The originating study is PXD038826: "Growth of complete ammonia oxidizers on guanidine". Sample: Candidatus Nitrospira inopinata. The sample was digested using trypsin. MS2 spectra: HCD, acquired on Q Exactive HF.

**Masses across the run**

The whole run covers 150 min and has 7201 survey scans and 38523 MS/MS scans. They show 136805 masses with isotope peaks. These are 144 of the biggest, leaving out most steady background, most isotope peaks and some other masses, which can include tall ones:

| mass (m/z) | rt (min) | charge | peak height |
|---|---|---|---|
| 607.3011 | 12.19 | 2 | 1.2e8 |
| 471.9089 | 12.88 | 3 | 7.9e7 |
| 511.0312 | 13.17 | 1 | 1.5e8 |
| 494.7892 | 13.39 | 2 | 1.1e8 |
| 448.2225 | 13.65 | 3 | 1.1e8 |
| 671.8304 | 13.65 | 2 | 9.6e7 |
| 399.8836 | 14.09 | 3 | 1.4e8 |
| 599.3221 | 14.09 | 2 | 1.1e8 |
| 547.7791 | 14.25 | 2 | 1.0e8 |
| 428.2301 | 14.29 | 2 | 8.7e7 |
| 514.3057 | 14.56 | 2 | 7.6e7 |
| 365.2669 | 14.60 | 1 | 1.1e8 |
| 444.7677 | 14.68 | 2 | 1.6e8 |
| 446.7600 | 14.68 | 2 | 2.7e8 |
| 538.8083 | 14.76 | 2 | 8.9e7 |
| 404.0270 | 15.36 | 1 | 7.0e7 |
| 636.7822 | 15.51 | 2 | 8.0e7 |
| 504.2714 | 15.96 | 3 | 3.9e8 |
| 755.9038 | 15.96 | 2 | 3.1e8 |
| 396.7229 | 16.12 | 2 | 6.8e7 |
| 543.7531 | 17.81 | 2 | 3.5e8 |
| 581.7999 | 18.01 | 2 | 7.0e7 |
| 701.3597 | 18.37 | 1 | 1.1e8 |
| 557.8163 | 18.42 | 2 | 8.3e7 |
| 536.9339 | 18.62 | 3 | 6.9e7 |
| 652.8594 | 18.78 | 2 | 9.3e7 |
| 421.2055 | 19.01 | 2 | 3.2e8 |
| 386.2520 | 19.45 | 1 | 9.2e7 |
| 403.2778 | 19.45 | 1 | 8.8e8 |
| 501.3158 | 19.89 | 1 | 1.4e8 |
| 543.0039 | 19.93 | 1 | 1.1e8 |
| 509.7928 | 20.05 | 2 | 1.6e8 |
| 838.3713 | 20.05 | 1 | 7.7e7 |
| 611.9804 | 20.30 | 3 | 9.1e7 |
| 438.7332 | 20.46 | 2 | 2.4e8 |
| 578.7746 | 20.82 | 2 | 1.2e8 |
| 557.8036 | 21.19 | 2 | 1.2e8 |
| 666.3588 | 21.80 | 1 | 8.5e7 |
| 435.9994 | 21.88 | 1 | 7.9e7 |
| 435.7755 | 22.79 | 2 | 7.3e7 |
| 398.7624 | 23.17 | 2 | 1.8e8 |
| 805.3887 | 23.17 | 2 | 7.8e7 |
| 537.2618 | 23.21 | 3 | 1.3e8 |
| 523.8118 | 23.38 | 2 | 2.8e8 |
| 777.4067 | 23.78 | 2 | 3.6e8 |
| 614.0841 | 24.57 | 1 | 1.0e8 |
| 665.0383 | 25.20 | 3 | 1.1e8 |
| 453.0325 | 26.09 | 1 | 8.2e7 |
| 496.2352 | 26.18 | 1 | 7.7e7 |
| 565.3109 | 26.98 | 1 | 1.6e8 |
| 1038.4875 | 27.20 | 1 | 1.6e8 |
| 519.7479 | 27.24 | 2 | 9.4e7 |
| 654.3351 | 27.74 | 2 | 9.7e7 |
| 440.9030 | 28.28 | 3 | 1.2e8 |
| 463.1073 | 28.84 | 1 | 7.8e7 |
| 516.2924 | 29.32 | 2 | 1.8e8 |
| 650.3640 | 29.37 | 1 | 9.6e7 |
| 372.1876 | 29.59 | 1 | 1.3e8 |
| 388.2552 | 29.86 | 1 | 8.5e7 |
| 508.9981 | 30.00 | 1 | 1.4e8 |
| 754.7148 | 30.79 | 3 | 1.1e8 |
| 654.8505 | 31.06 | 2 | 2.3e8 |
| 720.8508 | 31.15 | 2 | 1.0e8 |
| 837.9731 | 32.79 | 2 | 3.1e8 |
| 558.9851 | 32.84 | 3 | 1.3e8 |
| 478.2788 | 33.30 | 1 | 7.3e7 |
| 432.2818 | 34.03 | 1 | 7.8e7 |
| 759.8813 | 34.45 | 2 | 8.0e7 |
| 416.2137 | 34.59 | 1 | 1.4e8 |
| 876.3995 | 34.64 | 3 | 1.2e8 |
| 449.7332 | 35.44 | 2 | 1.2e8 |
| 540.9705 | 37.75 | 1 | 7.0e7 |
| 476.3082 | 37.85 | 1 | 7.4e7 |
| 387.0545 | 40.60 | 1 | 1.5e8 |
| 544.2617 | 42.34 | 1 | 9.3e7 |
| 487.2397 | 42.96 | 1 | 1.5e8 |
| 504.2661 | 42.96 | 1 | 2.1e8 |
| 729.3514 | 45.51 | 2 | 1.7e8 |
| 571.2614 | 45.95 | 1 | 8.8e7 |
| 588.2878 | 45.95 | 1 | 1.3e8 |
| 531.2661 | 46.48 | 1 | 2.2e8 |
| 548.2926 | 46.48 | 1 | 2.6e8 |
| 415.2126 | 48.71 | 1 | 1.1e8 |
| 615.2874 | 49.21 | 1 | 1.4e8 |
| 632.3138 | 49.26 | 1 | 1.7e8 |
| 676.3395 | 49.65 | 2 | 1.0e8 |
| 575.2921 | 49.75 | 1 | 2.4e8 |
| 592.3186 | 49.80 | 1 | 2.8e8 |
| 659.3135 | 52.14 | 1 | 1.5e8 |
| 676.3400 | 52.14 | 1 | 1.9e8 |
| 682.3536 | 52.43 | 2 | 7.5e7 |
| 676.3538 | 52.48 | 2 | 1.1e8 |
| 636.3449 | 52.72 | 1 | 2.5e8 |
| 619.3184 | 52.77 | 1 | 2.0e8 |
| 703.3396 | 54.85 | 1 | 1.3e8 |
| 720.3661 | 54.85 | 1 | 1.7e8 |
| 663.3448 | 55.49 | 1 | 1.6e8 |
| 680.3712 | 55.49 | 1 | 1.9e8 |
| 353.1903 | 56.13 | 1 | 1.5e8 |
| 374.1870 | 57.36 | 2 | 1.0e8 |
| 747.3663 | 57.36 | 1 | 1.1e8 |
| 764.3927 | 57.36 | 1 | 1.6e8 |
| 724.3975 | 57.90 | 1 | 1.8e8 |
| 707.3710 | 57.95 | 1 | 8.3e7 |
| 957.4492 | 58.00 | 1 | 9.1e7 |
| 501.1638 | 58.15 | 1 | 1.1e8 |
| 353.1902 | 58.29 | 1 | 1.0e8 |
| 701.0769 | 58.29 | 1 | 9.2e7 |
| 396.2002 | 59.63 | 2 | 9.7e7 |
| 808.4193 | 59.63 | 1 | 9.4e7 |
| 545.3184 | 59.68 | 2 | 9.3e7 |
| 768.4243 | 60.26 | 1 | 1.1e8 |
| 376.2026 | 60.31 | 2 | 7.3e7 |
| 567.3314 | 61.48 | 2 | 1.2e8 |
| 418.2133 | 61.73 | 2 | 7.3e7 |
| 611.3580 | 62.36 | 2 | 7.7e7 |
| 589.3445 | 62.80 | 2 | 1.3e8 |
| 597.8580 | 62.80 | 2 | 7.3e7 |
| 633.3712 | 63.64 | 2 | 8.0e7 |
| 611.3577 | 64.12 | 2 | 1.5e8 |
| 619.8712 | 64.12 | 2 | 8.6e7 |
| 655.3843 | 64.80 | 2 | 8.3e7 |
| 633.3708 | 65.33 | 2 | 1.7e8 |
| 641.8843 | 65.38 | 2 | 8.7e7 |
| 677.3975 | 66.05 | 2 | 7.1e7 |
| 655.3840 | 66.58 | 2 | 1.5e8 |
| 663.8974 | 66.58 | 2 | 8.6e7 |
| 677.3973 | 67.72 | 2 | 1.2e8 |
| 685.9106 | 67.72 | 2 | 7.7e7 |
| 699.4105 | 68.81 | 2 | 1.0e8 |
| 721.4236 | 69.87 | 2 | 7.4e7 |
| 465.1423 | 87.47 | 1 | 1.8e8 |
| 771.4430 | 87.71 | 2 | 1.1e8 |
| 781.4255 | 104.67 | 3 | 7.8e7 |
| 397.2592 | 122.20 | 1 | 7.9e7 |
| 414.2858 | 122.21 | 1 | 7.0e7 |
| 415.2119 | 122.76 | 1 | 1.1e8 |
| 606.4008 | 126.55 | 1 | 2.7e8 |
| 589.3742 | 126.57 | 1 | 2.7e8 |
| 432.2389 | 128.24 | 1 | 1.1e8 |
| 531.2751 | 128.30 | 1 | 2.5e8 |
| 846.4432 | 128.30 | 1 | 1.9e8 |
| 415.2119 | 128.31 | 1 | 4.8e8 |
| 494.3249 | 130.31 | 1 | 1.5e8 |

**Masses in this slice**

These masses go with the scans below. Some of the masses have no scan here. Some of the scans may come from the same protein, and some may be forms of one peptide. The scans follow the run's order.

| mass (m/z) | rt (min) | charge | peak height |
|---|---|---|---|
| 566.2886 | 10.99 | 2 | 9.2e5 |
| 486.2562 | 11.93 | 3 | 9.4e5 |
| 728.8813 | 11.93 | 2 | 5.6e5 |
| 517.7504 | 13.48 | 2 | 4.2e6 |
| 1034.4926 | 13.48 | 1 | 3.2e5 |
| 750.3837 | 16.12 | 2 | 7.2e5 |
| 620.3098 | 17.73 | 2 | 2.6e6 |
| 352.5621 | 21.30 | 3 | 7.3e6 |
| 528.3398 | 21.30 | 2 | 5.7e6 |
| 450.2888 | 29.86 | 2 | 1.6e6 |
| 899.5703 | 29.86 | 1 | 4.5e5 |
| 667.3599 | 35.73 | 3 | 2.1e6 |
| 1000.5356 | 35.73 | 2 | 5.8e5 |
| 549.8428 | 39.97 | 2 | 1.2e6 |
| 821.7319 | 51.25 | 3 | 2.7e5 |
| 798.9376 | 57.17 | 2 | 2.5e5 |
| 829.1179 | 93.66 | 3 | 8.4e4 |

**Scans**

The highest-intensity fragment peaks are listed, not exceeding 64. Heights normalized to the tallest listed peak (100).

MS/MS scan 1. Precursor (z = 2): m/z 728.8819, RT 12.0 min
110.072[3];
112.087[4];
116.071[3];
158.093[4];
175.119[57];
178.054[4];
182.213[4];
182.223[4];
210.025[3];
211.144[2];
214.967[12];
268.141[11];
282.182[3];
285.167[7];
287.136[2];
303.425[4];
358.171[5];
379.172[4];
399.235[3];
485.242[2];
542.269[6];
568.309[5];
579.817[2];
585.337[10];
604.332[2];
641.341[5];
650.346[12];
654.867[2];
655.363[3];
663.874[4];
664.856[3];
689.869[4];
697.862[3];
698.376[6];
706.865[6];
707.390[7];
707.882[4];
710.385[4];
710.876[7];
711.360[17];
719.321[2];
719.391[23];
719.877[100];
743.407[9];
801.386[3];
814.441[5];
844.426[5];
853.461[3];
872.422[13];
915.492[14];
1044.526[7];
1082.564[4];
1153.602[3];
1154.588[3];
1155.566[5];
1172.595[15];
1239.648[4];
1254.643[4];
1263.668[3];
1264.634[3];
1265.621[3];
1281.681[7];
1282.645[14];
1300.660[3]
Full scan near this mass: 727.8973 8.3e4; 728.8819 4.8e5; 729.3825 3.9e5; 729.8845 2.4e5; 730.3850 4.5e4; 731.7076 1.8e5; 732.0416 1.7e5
Ion assignments: 112.087 immonium R-NH3, 158.093 y1-NH3, 175.119 y1, 211.144 int PL, 268.141 b2-NH3, 282.182 int APL, 285.167 b2, 287.136 y2-NH3, 358.171 y3-NH3, 485.242 b9 2+, 542.269 b4, 568.309 y5-NH3, 585.337 y5, 664.856 y12 2+, 719.877 p-H2O 2+, 743.407 y7, 801.386 b7, 814.441 y8, 844.426 a8, 872.422 b8, 915.492 y9, 1044.526 y10, 1082.564 b10, 1153.602 b11, 1154.588 y11-H2O, 1155.566 y11-NH3, 1172.595 y11, 1254.643 a12, 1264.634 b12-H2O, 1265.621 b12-NH3, 1282.645 b12
Proposed peptide: QRQETASAPLAER
How sure: 99%
Source protein: Replication-associated recombination protein A (rarA, A0A0S4KUE5, Candidatus Nitrospira)

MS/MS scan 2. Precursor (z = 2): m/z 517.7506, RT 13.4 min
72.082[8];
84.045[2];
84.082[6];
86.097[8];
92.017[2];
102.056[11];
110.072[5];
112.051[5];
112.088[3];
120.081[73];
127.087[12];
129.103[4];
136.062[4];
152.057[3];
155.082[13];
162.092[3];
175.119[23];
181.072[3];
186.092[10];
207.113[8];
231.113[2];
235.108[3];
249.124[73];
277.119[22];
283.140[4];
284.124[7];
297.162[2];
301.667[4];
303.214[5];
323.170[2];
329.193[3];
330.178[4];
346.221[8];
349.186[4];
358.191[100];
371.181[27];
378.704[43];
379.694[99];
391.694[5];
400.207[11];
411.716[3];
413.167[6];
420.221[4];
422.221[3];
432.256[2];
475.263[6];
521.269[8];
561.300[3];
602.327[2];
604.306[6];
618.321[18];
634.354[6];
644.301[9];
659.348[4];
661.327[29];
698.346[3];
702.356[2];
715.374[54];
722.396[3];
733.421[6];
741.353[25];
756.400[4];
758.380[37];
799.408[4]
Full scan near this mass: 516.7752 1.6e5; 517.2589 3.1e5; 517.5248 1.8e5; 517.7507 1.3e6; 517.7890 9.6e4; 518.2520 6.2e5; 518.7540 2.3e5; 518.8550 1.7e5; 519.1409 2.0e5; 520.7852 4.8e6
Ion assignments: 84.045 immonium E-H2O, 102.056 immonium E, 112.088 immonium R-NH3, 120.081 immonium F, 127.087 int PG-CO, 155.082 int PG, 175.119 y1, 249.124 a2, 277.119 b2, 284.124 int EPG, 329.193 y2-NH3, 346.221 y2, 371.181 y6-NH3 2+, 379.694 y6 2+, 413.167 int EPGE, 475.263 y3, 604.306 y4, 644.301 y5-NH3, 661.327 y5, 741.353 y6-NH3, 758.380 y6
Proposed peptide: FEPGEEK[Carbamyl]R
How sure: 90%
Source protein: Urease subunit beta (ureB, A0A0S4KYM1, Candidatus Nitrospira)

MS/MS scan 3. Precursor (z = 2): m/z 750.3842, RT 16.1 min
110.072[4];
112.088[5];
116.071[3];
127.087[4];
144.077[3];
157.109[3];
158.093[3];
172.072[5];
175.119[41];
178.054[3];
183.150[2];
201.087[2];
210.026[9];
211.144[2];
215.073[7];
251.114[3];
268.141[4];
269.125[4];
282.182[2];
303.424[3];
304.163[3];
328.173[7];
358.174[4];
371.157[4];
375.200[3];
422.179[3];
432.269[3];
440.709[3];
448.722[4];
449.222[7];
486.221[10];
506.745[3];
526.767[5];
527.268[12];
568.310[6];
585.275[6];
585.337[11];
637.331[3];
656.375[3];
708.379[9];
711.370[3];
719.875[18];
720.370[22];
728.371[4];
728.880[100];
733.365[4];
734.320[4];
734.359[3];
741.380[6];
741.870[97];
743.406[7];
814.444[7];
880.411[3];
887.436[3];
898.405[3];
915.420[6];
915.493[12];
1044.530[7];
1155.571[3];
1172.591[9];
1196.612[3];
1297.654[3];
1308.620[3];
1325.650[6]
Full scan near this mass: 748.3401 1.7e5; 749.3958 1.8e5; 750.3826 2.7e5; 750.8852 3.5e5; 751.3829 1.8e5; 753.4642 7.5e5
Against scan 1, this peptide measures about 43.00 Da heavier. Recurring here: that scan's y1, y5, y7, y8, y9, y10 and y11. Shifted by that mass, divided by the ion's charge: that scan's b2 to 328.173, b4 to 585.275, b9 2+ to 506.745, b11 to 1196.612, b12 to 1325.650.
Ion assignments: 112.088 immonium R-NH3, 144.077 a1, 157.109 y1-H2O, 158.093 y1-NH3, 172.072 b1, 175.119 y1, 183.150 int PL-CO, 201.087 int AE, 211.144 int PL, 282.182 int APL, 304.163 y2, 328.173 b2, 358.174 y3-NH3, 375.200 y3, 506.745 b9 2+, 568.310 y5-NH3, 585.275 b4, 585.337 y5, 656.375 y6, 741.380 p-H2O 2+, 741.870 p-NH3 2+, 743.406 y7, 814.444 y8, 898.405 b8-NH3, 915.493 y9, 1044.530 y10, 1155.571 y11-NH3, 1172.591 y11, 1196.612 b11, 1297.654 a12, 1308.620 b12-NH3, 1325.650 b12
Proposed peptide: [Carbamyl]-QRQETASAPLAER
How sure: 85%
Source protein: Replication-associated recombination protein A (rarA, A0A0S4KUE5, Candidatus Nitrospira)

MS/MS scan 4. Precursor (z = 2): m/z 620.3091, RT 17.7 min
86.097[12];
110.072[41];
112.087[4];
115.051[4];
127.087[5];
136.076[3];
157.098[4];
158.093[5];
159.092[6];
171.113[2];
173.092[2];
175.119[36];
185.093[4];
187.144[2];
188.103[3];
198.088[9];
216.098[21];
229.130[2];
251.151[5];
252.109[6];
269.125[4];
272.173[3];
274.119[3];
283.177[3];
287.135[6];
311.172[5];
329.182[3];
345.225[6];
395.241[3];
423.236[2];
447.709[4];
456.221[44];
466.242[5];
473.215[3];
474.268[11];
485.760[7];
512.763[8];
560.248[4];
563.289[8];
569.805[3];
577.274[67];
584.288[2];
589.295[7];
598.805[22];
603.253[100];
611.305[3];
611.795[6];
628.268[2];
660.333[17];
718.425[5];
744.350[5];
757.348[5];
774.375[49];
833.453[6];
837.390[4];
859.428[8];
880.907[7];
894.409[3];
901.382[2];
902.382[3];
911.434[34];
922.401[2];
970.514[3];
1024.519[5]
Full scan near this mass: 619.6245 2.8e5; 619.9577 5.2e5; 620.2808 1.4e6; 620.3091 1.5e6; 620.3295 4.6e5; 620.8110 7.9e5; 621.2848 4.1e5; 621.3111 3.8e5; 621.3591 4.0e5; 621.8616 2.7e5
Ion assignments: 86.097 immonium L/I, 110.072 immonium H, 112.087 immonium R-NH3, 115.051 b1, 158.093 y1-NH3, 171.113 int VA, 175.119 y1, 188.103 a2, 198.088 b2-H2O, 216.098 b2, 229.130 y2-NH3, 251.151 int LH, 252.109 int HN, 311.172 b3-H2O, 329.182 b3, 345.225 y3, 447.709 y8-NH3 2+, 456.221 y8 2+, 466.242 b4, 474.268 y4, 512.763 y9 2+, 563.289 y10 2+, 589.295 y5, 611.305 p-H2O 2+, 611.795 p-NH3 2+, 660.333 y6, 757.348 y7-NH3, 774.375 y7, 894.409 y8-NH3, 911.434 y8, 1024.519 y9
Proposed peptide: [Carbamyl]-ATLHNADEVAR
How sure: 85%
Source protein: DNA ligase (ligA, A0A0S4KWY7, Candidatus Nitrospira)

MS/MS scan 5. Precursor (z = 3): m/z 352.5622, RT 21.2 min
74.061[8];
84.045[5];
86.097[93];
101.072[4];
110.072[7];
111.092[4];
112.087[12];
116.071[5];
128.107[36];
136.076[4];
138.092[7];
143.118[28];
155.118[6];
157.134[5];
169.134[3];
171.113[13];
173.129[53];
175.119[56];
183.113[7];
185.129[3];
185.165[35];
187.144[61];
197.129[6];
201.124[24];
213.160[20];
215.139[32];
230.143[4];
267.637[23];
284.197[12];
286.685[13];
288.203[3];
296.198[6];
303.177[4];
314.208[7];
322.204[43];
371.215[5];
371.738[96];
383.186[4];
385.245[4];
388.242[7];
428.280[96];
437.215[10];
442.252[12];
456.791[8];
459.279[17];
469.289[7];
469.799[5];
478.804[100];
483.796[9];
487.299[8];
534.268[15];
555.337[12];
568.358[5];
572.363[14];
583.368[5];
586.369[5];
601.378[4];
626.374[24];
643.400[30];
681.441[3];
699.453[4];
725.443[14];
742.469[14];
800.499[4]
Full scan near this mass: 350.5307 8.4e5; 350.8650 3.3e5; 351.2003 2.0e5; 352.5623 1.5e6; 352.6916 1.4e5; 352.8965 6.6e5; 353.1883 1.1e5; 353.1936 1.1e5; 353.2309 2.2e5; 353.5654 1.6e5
Ion assignments: 74.061 immonium T, 86.097 immonium L/I, 112.087 immonium R-NH3, 143.118 int VA-CO, 157.134 int AL-CO, 171.113 int VA, 173.129 a2, 175.119 y1, 183.113 b2-H2O, 185.129 int AL, 185.165 int IV-CO, 187.144 int TI-CO, 197.129 int TI-H2O, 201.124 b2, 213.160 int IV, 215.139 int TI, 230.143 y4 2+, 284.197 int IVA, 286.685 y5 2+, 296.198 b3-H2O, 314.208 b3, 322.204 y6 2+, 371.215 y3-NH3, 371.738 y7 2+, 385.245 int TIVA, 388.242 y3, 428.280 y8 2+, 442.252 y4-NH3, 459.279 y4, 469.799 y9-H2O 2+, 478.804 y9 2+, 555.337 y5-NH3, 572.363 y5, 626.374 y6-NH3, 643.400 y6, 742.469 y7
Proposed peptide: VTIVALAGRR
How sure: 99%
Source protein: Urease subunit beta (ureB, A0A0S4KYM1, Candidatus Nitrospira)

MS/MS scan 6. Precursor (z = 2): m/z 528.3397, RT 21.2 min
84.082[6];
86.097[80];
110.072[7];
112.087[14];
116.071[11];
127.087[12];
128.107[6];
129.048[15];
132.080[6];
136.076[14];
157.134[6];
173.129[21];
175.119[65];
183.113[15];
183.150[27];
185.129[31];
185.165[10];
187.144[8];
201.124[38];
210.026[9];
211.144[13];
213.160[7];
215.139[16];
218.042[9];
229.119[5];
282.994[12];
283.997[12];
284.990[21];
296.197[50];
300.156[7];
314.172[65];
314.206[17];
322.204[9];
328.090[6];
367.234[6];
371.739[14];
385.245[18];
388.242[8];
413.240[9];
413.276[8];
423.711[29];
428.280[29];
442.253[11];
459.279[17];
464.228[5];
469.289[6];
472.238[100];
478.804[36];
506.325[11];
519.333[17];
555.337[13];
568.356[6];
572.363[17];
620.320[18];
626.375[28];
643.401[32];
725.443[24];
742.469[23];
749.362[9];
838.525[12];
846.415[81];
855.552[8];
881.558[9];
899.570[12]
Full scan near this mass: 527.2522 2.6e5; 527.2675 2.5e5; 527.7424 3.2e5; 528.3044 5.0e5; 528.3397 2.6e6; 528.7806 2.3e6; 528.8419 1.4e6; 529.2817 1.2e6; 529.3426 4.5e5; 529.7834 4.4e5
The same neutral mass as scan 5, in a different charge state and at about the same time. Shared peaks include scan 5's y4, y5, y6, y6 2+, y7, y7 2+, y8 2+ and y9 2+.
Ion assignments: 86.097 immonium L/I, 112.087 immonium R-NH3, 157.134 int AL-CO, 173.129 a2, 175.119 y1, 183.113 b2-H2O, 185.129 int AL, 185.165 int IV-CO, 187.144 int TI-CO, 201.124 b2, 213.160 int IV, 215.139 int TI, 296.197 b3-H2O, 314.206 b3, 322.204 y6 2+, 371.739 y7 2+, 385.245 int TIVA, 388.242 y3, 413.276 b4, 428.280 y8 2+, 442.253 y4-NH3, 459.279 y4, 478.804 y9 2+, 519.333 p-H2O 2+, 555.337 y5-NH3, 572.363 y5, 626.375 y6-NH3, 643.401 y6, 742.469 y7, 838.525 y8-NH3, 855.552 y8, 881.558 b9
Proposed peptide: VTIVALAGRR
How sure: 99%
Source protein: Urease subunit beta (ureB, A0A0S4KYM1, Candidatus Nitrospira)
Probable co-eluting peptide: LPPEGVAMSR (2+, m/z 528.78): 211.144 b2, 464.228 y4, 620.320 y6, 749.362 y7, 846.415 y8

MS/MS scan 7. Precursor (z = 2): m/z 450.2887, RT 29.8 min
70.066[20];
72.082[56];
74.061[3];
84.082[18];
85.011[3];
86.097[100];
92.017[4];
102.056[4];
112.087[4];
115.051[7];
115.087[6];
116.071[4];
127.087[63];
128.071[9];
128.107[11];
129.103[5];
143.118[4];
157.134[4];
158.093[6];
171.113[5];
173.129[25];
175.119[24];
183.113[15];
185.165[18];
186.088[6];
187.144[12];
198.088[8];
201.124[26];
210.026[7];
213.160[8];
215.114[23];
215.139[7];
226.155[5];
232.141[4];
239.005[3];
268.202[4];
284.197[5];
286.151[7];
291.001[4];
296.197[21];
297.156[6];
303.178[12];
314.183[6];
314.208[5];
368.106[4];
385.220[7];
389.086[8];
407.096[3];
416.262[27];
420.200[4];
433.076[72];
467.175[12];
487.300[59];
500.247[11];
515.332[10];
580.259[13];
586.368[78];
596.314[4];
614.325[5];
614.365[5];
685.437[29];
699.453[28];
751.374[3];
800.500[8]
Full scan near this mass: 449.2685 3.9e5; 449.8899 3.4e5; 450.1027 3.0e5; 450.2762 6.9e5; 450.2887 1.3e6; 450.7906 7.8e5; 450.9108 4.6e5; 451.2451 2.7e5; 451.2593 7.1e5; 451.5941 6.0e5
Compared with scan 5, the neutral mass is about 156.10 Da lighter. Shared peaks include that scan's b2, b3 and y1. Shifted by that mass: scan 5's y3 to 232.141 (y2 here), y4 to 303.178 (y3 here), y5 to 416.262 (y4 here), y6 to 487.300 (y5 here), y7 to 586.368 (y6 here).
Ion assignments: 72.082 immonium V, 74.061 immonium T, 86.097 immonium L/I, 112.087 immonium R-NH3, 143.118 int VA-CO, 158.093 y1-NH3, 171.113 int VA, 173.129 a2, 175.119 y1, 183.113 b2-H2O, 185.165 int IV-CO, 187.144 int TI-CO, 201.124 b2, 213.160 int IV, 215.114 y2-NH3, 215.139 int TI, 232.141 y2, 284.197 int IVA, 286.151 y3-NH3, 296.197 b3-H2O, 303.178 y3, 314.208 b3, 416.262 y4, 487.300 y5, 586.368 y6, 699.453 y7, 800.500 y8
Proposed peptide: VTIVALAGR
How sure: 99%
Source protein: Urease subunit beta (ureB, A0A0S4KYM1, Candidatus Nitrospira)

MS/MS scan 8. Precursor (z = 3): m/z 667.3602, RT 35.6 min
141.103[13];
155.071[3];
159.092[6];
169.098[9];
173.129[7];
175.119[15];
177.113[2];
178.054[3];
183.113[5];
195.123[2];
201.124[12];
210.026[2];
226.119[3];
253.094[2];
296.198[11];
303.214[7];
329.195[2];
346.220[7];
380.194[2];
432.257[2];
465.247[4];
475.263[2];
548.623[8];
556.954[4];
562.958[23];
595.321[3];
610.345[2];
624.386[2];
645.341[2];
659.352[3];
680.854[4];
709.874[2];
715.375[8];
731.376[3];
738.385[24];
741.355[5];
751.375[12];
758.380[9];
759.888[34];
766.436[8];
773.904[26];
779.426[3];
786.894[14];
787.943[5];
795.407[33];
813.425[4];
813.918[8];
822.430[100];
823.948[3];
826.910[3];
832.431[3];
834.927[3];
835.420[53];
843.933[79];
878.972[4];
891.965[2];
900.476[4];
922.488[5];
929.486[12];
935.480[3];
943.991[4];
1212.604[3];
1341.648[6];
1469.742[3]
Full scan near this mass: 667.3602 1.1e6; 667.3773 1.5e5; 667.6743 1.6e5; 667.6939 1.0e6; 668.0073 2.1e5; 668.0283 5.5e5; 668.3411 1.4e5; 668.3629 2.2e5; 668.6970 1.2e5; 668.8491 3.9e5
Compared with scan 2, the neutral mass is about 965.57 Da heavier. Recurring here: scan 2's y1, y2, y3 and y6.
Ion assignments: 141.103 int PA-CO, 169.098 int PA, 173.129 a2, 175.119 y1, 183.113 b2-H2O, 201.124 b2, 226.119 int PAG, 296.198 b3-H2O, 329.195 y2-NH3, 346.220 y2, 475.263 y3, 562.958 y15 3+, 645.341 y10 2+, 680.854 y11 2+, 731.376 y12 2+, 741.355 y6-NH3, 751.375 y13-NH3 2+, 758.380 y6, 759.888 y13 2+, 786.894 y14-NH3 2+, 795.407 y14 2+, 834.927 y15-H2O 2+, 835.420 y15-NH3 2+, 843.933 y15 2+, 891.965 y16-NH3 2+, 900.476 y16 2+, 935.480 y17-NH3 2+, 943.991 y17 2+
Proposed peptide: LSIPAGTAVRFEPGEEK[Carbamyl]R
How sure: 85%
Source protein: Urease subunit beta (ureB, A0A0S4KYM1, Candidatus Nitrospira)

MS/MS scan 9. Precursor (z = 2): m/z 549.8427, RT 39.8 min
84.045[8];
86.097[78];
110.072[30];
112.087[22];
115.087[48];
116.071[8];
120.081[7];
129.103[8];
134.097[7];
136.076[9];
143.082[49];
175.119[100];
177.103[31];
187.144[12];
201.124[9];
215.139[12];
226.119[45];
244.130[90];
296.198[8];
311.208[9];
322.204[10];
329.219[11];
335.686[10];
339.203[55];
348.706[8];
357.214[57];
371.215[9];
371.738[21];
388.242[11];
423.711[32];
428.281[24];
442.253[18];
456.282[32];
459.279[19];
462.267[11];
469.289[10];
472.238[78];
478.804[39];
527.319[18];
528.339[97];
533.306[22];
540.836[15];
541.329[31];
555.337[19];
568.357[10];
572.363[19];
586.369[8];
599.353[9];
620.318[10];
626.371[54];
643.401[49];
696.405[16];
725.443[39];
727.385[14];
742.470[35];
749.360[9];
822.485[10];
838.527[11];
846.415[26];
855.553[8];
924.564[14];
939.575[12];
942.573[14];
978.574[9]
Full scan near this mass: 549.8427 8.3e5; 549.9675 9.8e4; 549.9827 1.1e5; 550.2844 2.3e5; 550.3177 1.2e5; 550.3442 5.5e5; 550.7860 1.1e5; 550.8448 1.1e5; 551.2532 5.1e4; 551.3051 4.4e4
Compared with scan 6, this peptide measures about 43.01 Da heavier. Shared peaks include scan 6's y5, y6, y6 2+, y7, y7 2+, y8, y8 2+ and y9 2+. Shifted by that mass: scan 6's b2 to 244.130, b3 to 357.214, b4 to 456.282, b9 to 924.564.
Ion assignments: 86.097 immonium L/I, 112.087 immonium R-NH3, 115.087 a1, 143.082 b1, 175.119 y1, 187.144 int TI-CO, 215.139 int TI, 226.119 b2-H2O, 244.130 b2, 322.204 y6 2+, 329.219 a3, 339.203 b3-H2O, 357.214 b3, 371.215 y3-NH3, 371.738 y7 2+, 388.242 y3, 428.281 y8 2+, 442.253 y4-NH3, 456.282 b4, 459.279 y4, 478.804 y9 2+, 527.319 b5, 540.836 p-H2O 2+, 541.329 p-NH3 2+, 555.337 y5-NH3, 572.363 y5, 626.371 y6-NH3, 643.401 y6, 725.443 y7-NH3, 742.470 y7, 838.527 y8-NH3, 855.553 y8, 924.564 b9, 939.575 y9-NH3
Proposed peptide: [Carbamyl]-VTIVALAGRR
How sure: 90%
Source protein: Urease subunit beta (ureB, A0A0S4KYM1, Candidatus Nitrospira)

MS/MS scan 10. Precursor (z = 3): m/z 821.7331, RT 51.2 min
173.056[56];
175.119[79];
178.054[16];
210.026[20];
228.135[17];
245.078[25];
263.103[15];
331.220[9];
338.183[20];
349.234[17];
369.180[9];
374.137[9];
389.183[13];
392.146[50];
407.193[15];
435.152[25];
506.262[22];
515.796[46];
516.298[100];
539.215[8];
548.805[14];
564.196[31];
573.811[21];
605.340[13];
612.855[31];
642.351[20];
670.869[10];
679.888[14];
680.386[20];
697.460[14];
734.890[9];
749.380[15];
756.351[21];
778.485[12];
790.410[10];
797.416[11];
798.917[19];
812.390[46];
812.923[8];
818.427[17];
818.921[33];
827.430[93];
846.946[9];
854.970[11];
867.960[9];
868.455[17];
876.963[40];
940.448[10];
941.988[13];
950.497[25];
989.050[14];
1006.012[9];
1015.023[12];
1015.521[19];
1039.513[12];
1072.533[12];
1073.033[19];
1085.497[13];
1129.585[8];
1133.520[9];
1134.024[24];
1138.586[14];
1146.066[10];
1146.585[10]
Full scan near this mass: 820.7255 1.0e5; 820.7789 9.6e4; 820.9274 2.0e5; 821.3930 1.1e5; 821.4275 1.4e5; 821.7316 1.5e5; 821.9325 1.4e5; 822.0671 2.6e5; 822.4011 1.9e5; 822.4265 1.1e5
Ion assignments: 173.056 b1, 175.119 y1, 245.078 int DE, 263.103 int FD, 331.220 y2, 349.234 y5 2+, 374.137 int FDE-H2O, 392.146 int FDE, 435.152 b3, 539.215 int FDEF, 564.196 b4, 612.855 y10 2+, 697.460 y5, 734.890 y12 2+, 790.410 y13-NH3 2+, 798.917 y13 2+, 818.427 y14-H2O 2+, 818.921 y14-NH3 2+, 827.430 y14 2+, 867.960 y15-H2O 2+, 868.455 y15-NH3 2+, 876.963 y15 2+, 941.988 y16-NH3 2+, 950.497 y16 2+, 1006.012 y17-H2O 2+, 1015.023 y17 2+, 1015.521 y17 2+ isotope, 1072.533 y18 2+, 1073.033 y18 2+ isotope, 1146.066 y19 2+
Proposed peptide: [Carbamyl]-EFDEFVGQEDIMAPDRPLRR
How sure: 90%
Source protein: Replication-associated recombination protein A (rarA, A0A0S4KUE5, Candidatus Nitrospira)

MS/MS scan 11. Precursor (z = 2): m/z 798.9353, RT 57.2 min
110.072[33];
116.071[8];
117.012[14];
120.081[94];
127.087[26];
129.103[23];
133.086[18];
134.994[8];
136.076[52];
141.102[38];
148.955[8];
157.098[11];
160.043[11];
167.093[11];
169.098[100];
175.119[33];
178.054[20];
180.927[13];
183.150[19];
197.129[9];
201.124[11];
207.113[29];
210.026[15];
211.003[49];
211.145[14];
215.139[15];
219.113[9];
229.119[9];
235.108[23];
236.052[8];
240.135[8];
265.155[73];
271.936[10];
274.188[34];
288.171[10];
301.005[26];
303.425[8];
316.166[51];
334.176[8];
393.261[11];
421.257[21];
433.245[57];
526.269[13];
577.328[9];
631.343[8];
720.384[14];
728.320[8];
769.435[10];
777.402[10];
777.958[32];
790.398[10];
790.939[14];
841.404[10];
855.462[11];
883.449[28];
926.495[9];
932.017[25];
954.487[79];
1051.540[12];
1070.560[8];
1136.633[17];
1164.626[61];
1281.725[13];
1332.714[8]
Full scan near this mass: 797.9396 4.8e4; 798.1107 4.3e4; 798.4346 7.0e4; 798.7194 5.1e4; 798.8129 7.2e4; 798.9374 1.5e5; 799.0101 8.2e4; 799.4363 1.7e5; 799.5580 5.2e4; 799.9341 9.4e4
Ion assignments: 110.072 immonium H, 120.081 immonium F, 136.076 immonium Y, 265.155 y2, 316.166 int PAF, 393.261 a4, 421.257 b4, 433.245 y4, 526.269 b10 2+, 631.343 b12 2+, 720.384 b7, 883.449 b8, 926.495 a9, 954.487 b9, 1051.540 b10, 1136.633 a11, 1164.626 b11, 1332.714 b13
Proposed peptide: LIGHPMAYAPLPAFV
How sure: 95%
Source protein: Uncharacterized protein (NITINOP_0328, A0A0S4KQ45, Candidatus Nitrospira)

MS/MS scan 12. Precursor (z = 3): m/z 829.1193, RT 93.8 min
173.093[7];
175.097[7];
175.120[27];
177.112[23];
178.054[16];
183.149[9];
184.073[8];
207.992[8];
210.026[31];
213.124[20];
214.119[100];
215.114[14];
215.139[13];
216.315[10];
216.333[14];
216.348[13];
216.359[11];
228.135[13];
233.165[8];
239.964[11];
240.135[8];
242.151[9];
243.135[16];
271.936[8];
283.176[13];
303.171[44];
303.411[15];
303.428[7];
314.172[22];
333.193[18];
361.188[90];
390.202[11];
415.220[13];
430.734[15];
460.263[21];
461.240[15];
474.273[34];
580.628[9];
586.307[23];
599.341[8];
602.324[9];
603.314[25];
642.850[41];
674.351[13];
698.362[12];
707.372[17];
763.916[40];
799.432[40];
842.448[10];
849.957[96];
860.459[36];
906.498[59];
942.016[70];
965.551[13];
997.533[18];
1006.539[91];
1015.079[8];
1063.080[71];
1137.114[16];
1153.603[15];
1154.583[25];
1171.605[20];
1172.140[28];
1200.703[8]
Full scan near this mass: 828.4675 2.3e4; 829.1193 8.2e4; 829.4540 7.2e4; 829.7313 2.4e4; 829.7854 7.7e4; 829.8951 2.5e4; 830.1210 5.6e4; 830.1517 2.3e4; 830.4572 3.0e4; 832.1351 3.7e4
Ion assignments: 173.093 int TA, 175.120 y1, 214.119 b2, 215.139 int IT, 243.135 int LE, 314.172 int LEA, 333.193 a3, 361.188 b3, 390.202 int FLE, 415.220 int EAIT, 430.734 y7 2+, 460.263 y3, 461.240 int AFLE, 474.273 b4, 586.307 y10 2+, 603.314 b5, 642.850 y11 2+, 674.351 b6, 698.362 y12-H2O 2+, 707.372 y12 2+, 763.916 y13 2+, 799.432 y14 2+, 842.448 y7-H2O, 849.957 y15 2+, 860.459 y7, 906.498 y16 2+, 942.016 y17 2+, 997.533 y18-H2O 2+, 1006.539 y18 2+, 1063.080 y19 2+, 1153.603 y10-H2O, 1154.583 y10-NH3, 1171.605 y10, 1172.140 y21 2+
Proposed peptide: [Carbamyl]-VAFLEAITALELPVDTAIDRER
How sure: 90%
Source protein: Uncharacterized protein (NITINOP_0328, A0A0S4KQ45, Candidatus Nitrospira)

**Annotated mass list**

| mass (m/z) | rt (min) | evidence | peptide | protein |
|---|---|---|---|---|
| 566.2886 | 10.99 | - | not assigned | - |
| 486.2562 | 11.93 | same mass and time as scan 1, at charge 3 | QRQETASAPLAER | rarA |
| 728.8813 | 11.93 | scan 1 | QRQETASAPLAER | rarA |
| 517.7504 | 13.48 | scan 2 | FEPGEEK[Carbamyl]R | ureB |
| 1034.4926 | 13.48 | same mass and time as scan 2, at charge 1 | FEPGEEK[Carbamyl]R | ureB |
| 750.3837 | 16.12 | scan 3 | [Carbamyl]-QRQETASAPLAER | rarA |
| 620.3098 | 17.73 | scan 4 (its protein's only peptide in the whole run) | [Carbamyl]-ATLHNADEVAR | ligA (rests on one peptide) |
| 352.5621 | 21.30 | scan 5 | VTIVALAGRR | ureB |
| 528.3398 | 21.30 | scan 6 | VTIVALAGRR | ureB |
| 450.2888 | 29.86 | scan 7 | VTIVALAGR | ureB |
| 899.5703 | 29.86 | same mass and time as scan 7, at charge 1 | VTIVALAGR | ureB |
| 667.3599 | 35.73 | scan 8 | LSIPAGTAVRFEPGEEK[Carbamyl]R | ureB |
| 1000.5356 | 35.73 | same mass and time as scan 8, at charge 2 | LSIPAGTAVRFEPGEEK[Carbamyl]R | ureB |
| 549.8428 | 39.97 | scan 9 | [Carbamyl]-VTIVALAGRR | ureB |
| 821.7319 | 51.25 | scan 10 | [Carbamyl]-EFDEFVGQEDIMAPDRPLRR | rarA |
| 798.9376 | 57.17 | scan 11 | LIGHPMAYAPLPAFV | Uncharacterized protein (A0A0S4KQ45) |
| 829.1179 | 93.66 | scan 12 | [Carbamyl]-VAFLEAITALELPVDTAIDRER | Uncharacterized protein (A0A0S4KQ45) |

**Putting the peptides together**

- Scans 1, 3 and 10: 2 peptides of Replication-associated recombination protein A (rarA, A0A0S4KUE5, Candidatus Nitrospira). These scans cover residues 16-28 and 33-52 of its 431 residues.
- Scans 2, 5, 6, 7, 8 and 9: 4 peptides of Urease subunit beta (ureB, A0A0S4KYM1, Candidatus Nitrospira). These scans cover residues 91-118 of its 156 residues.
- Scans 11 and 12: 2 peptides of Uncharacterized protein (NITINOP_0328, A0A0S4KQ45, Candidatus Nitrospira). These scans cover residues 160-181 and 339-353 of its 353 residues.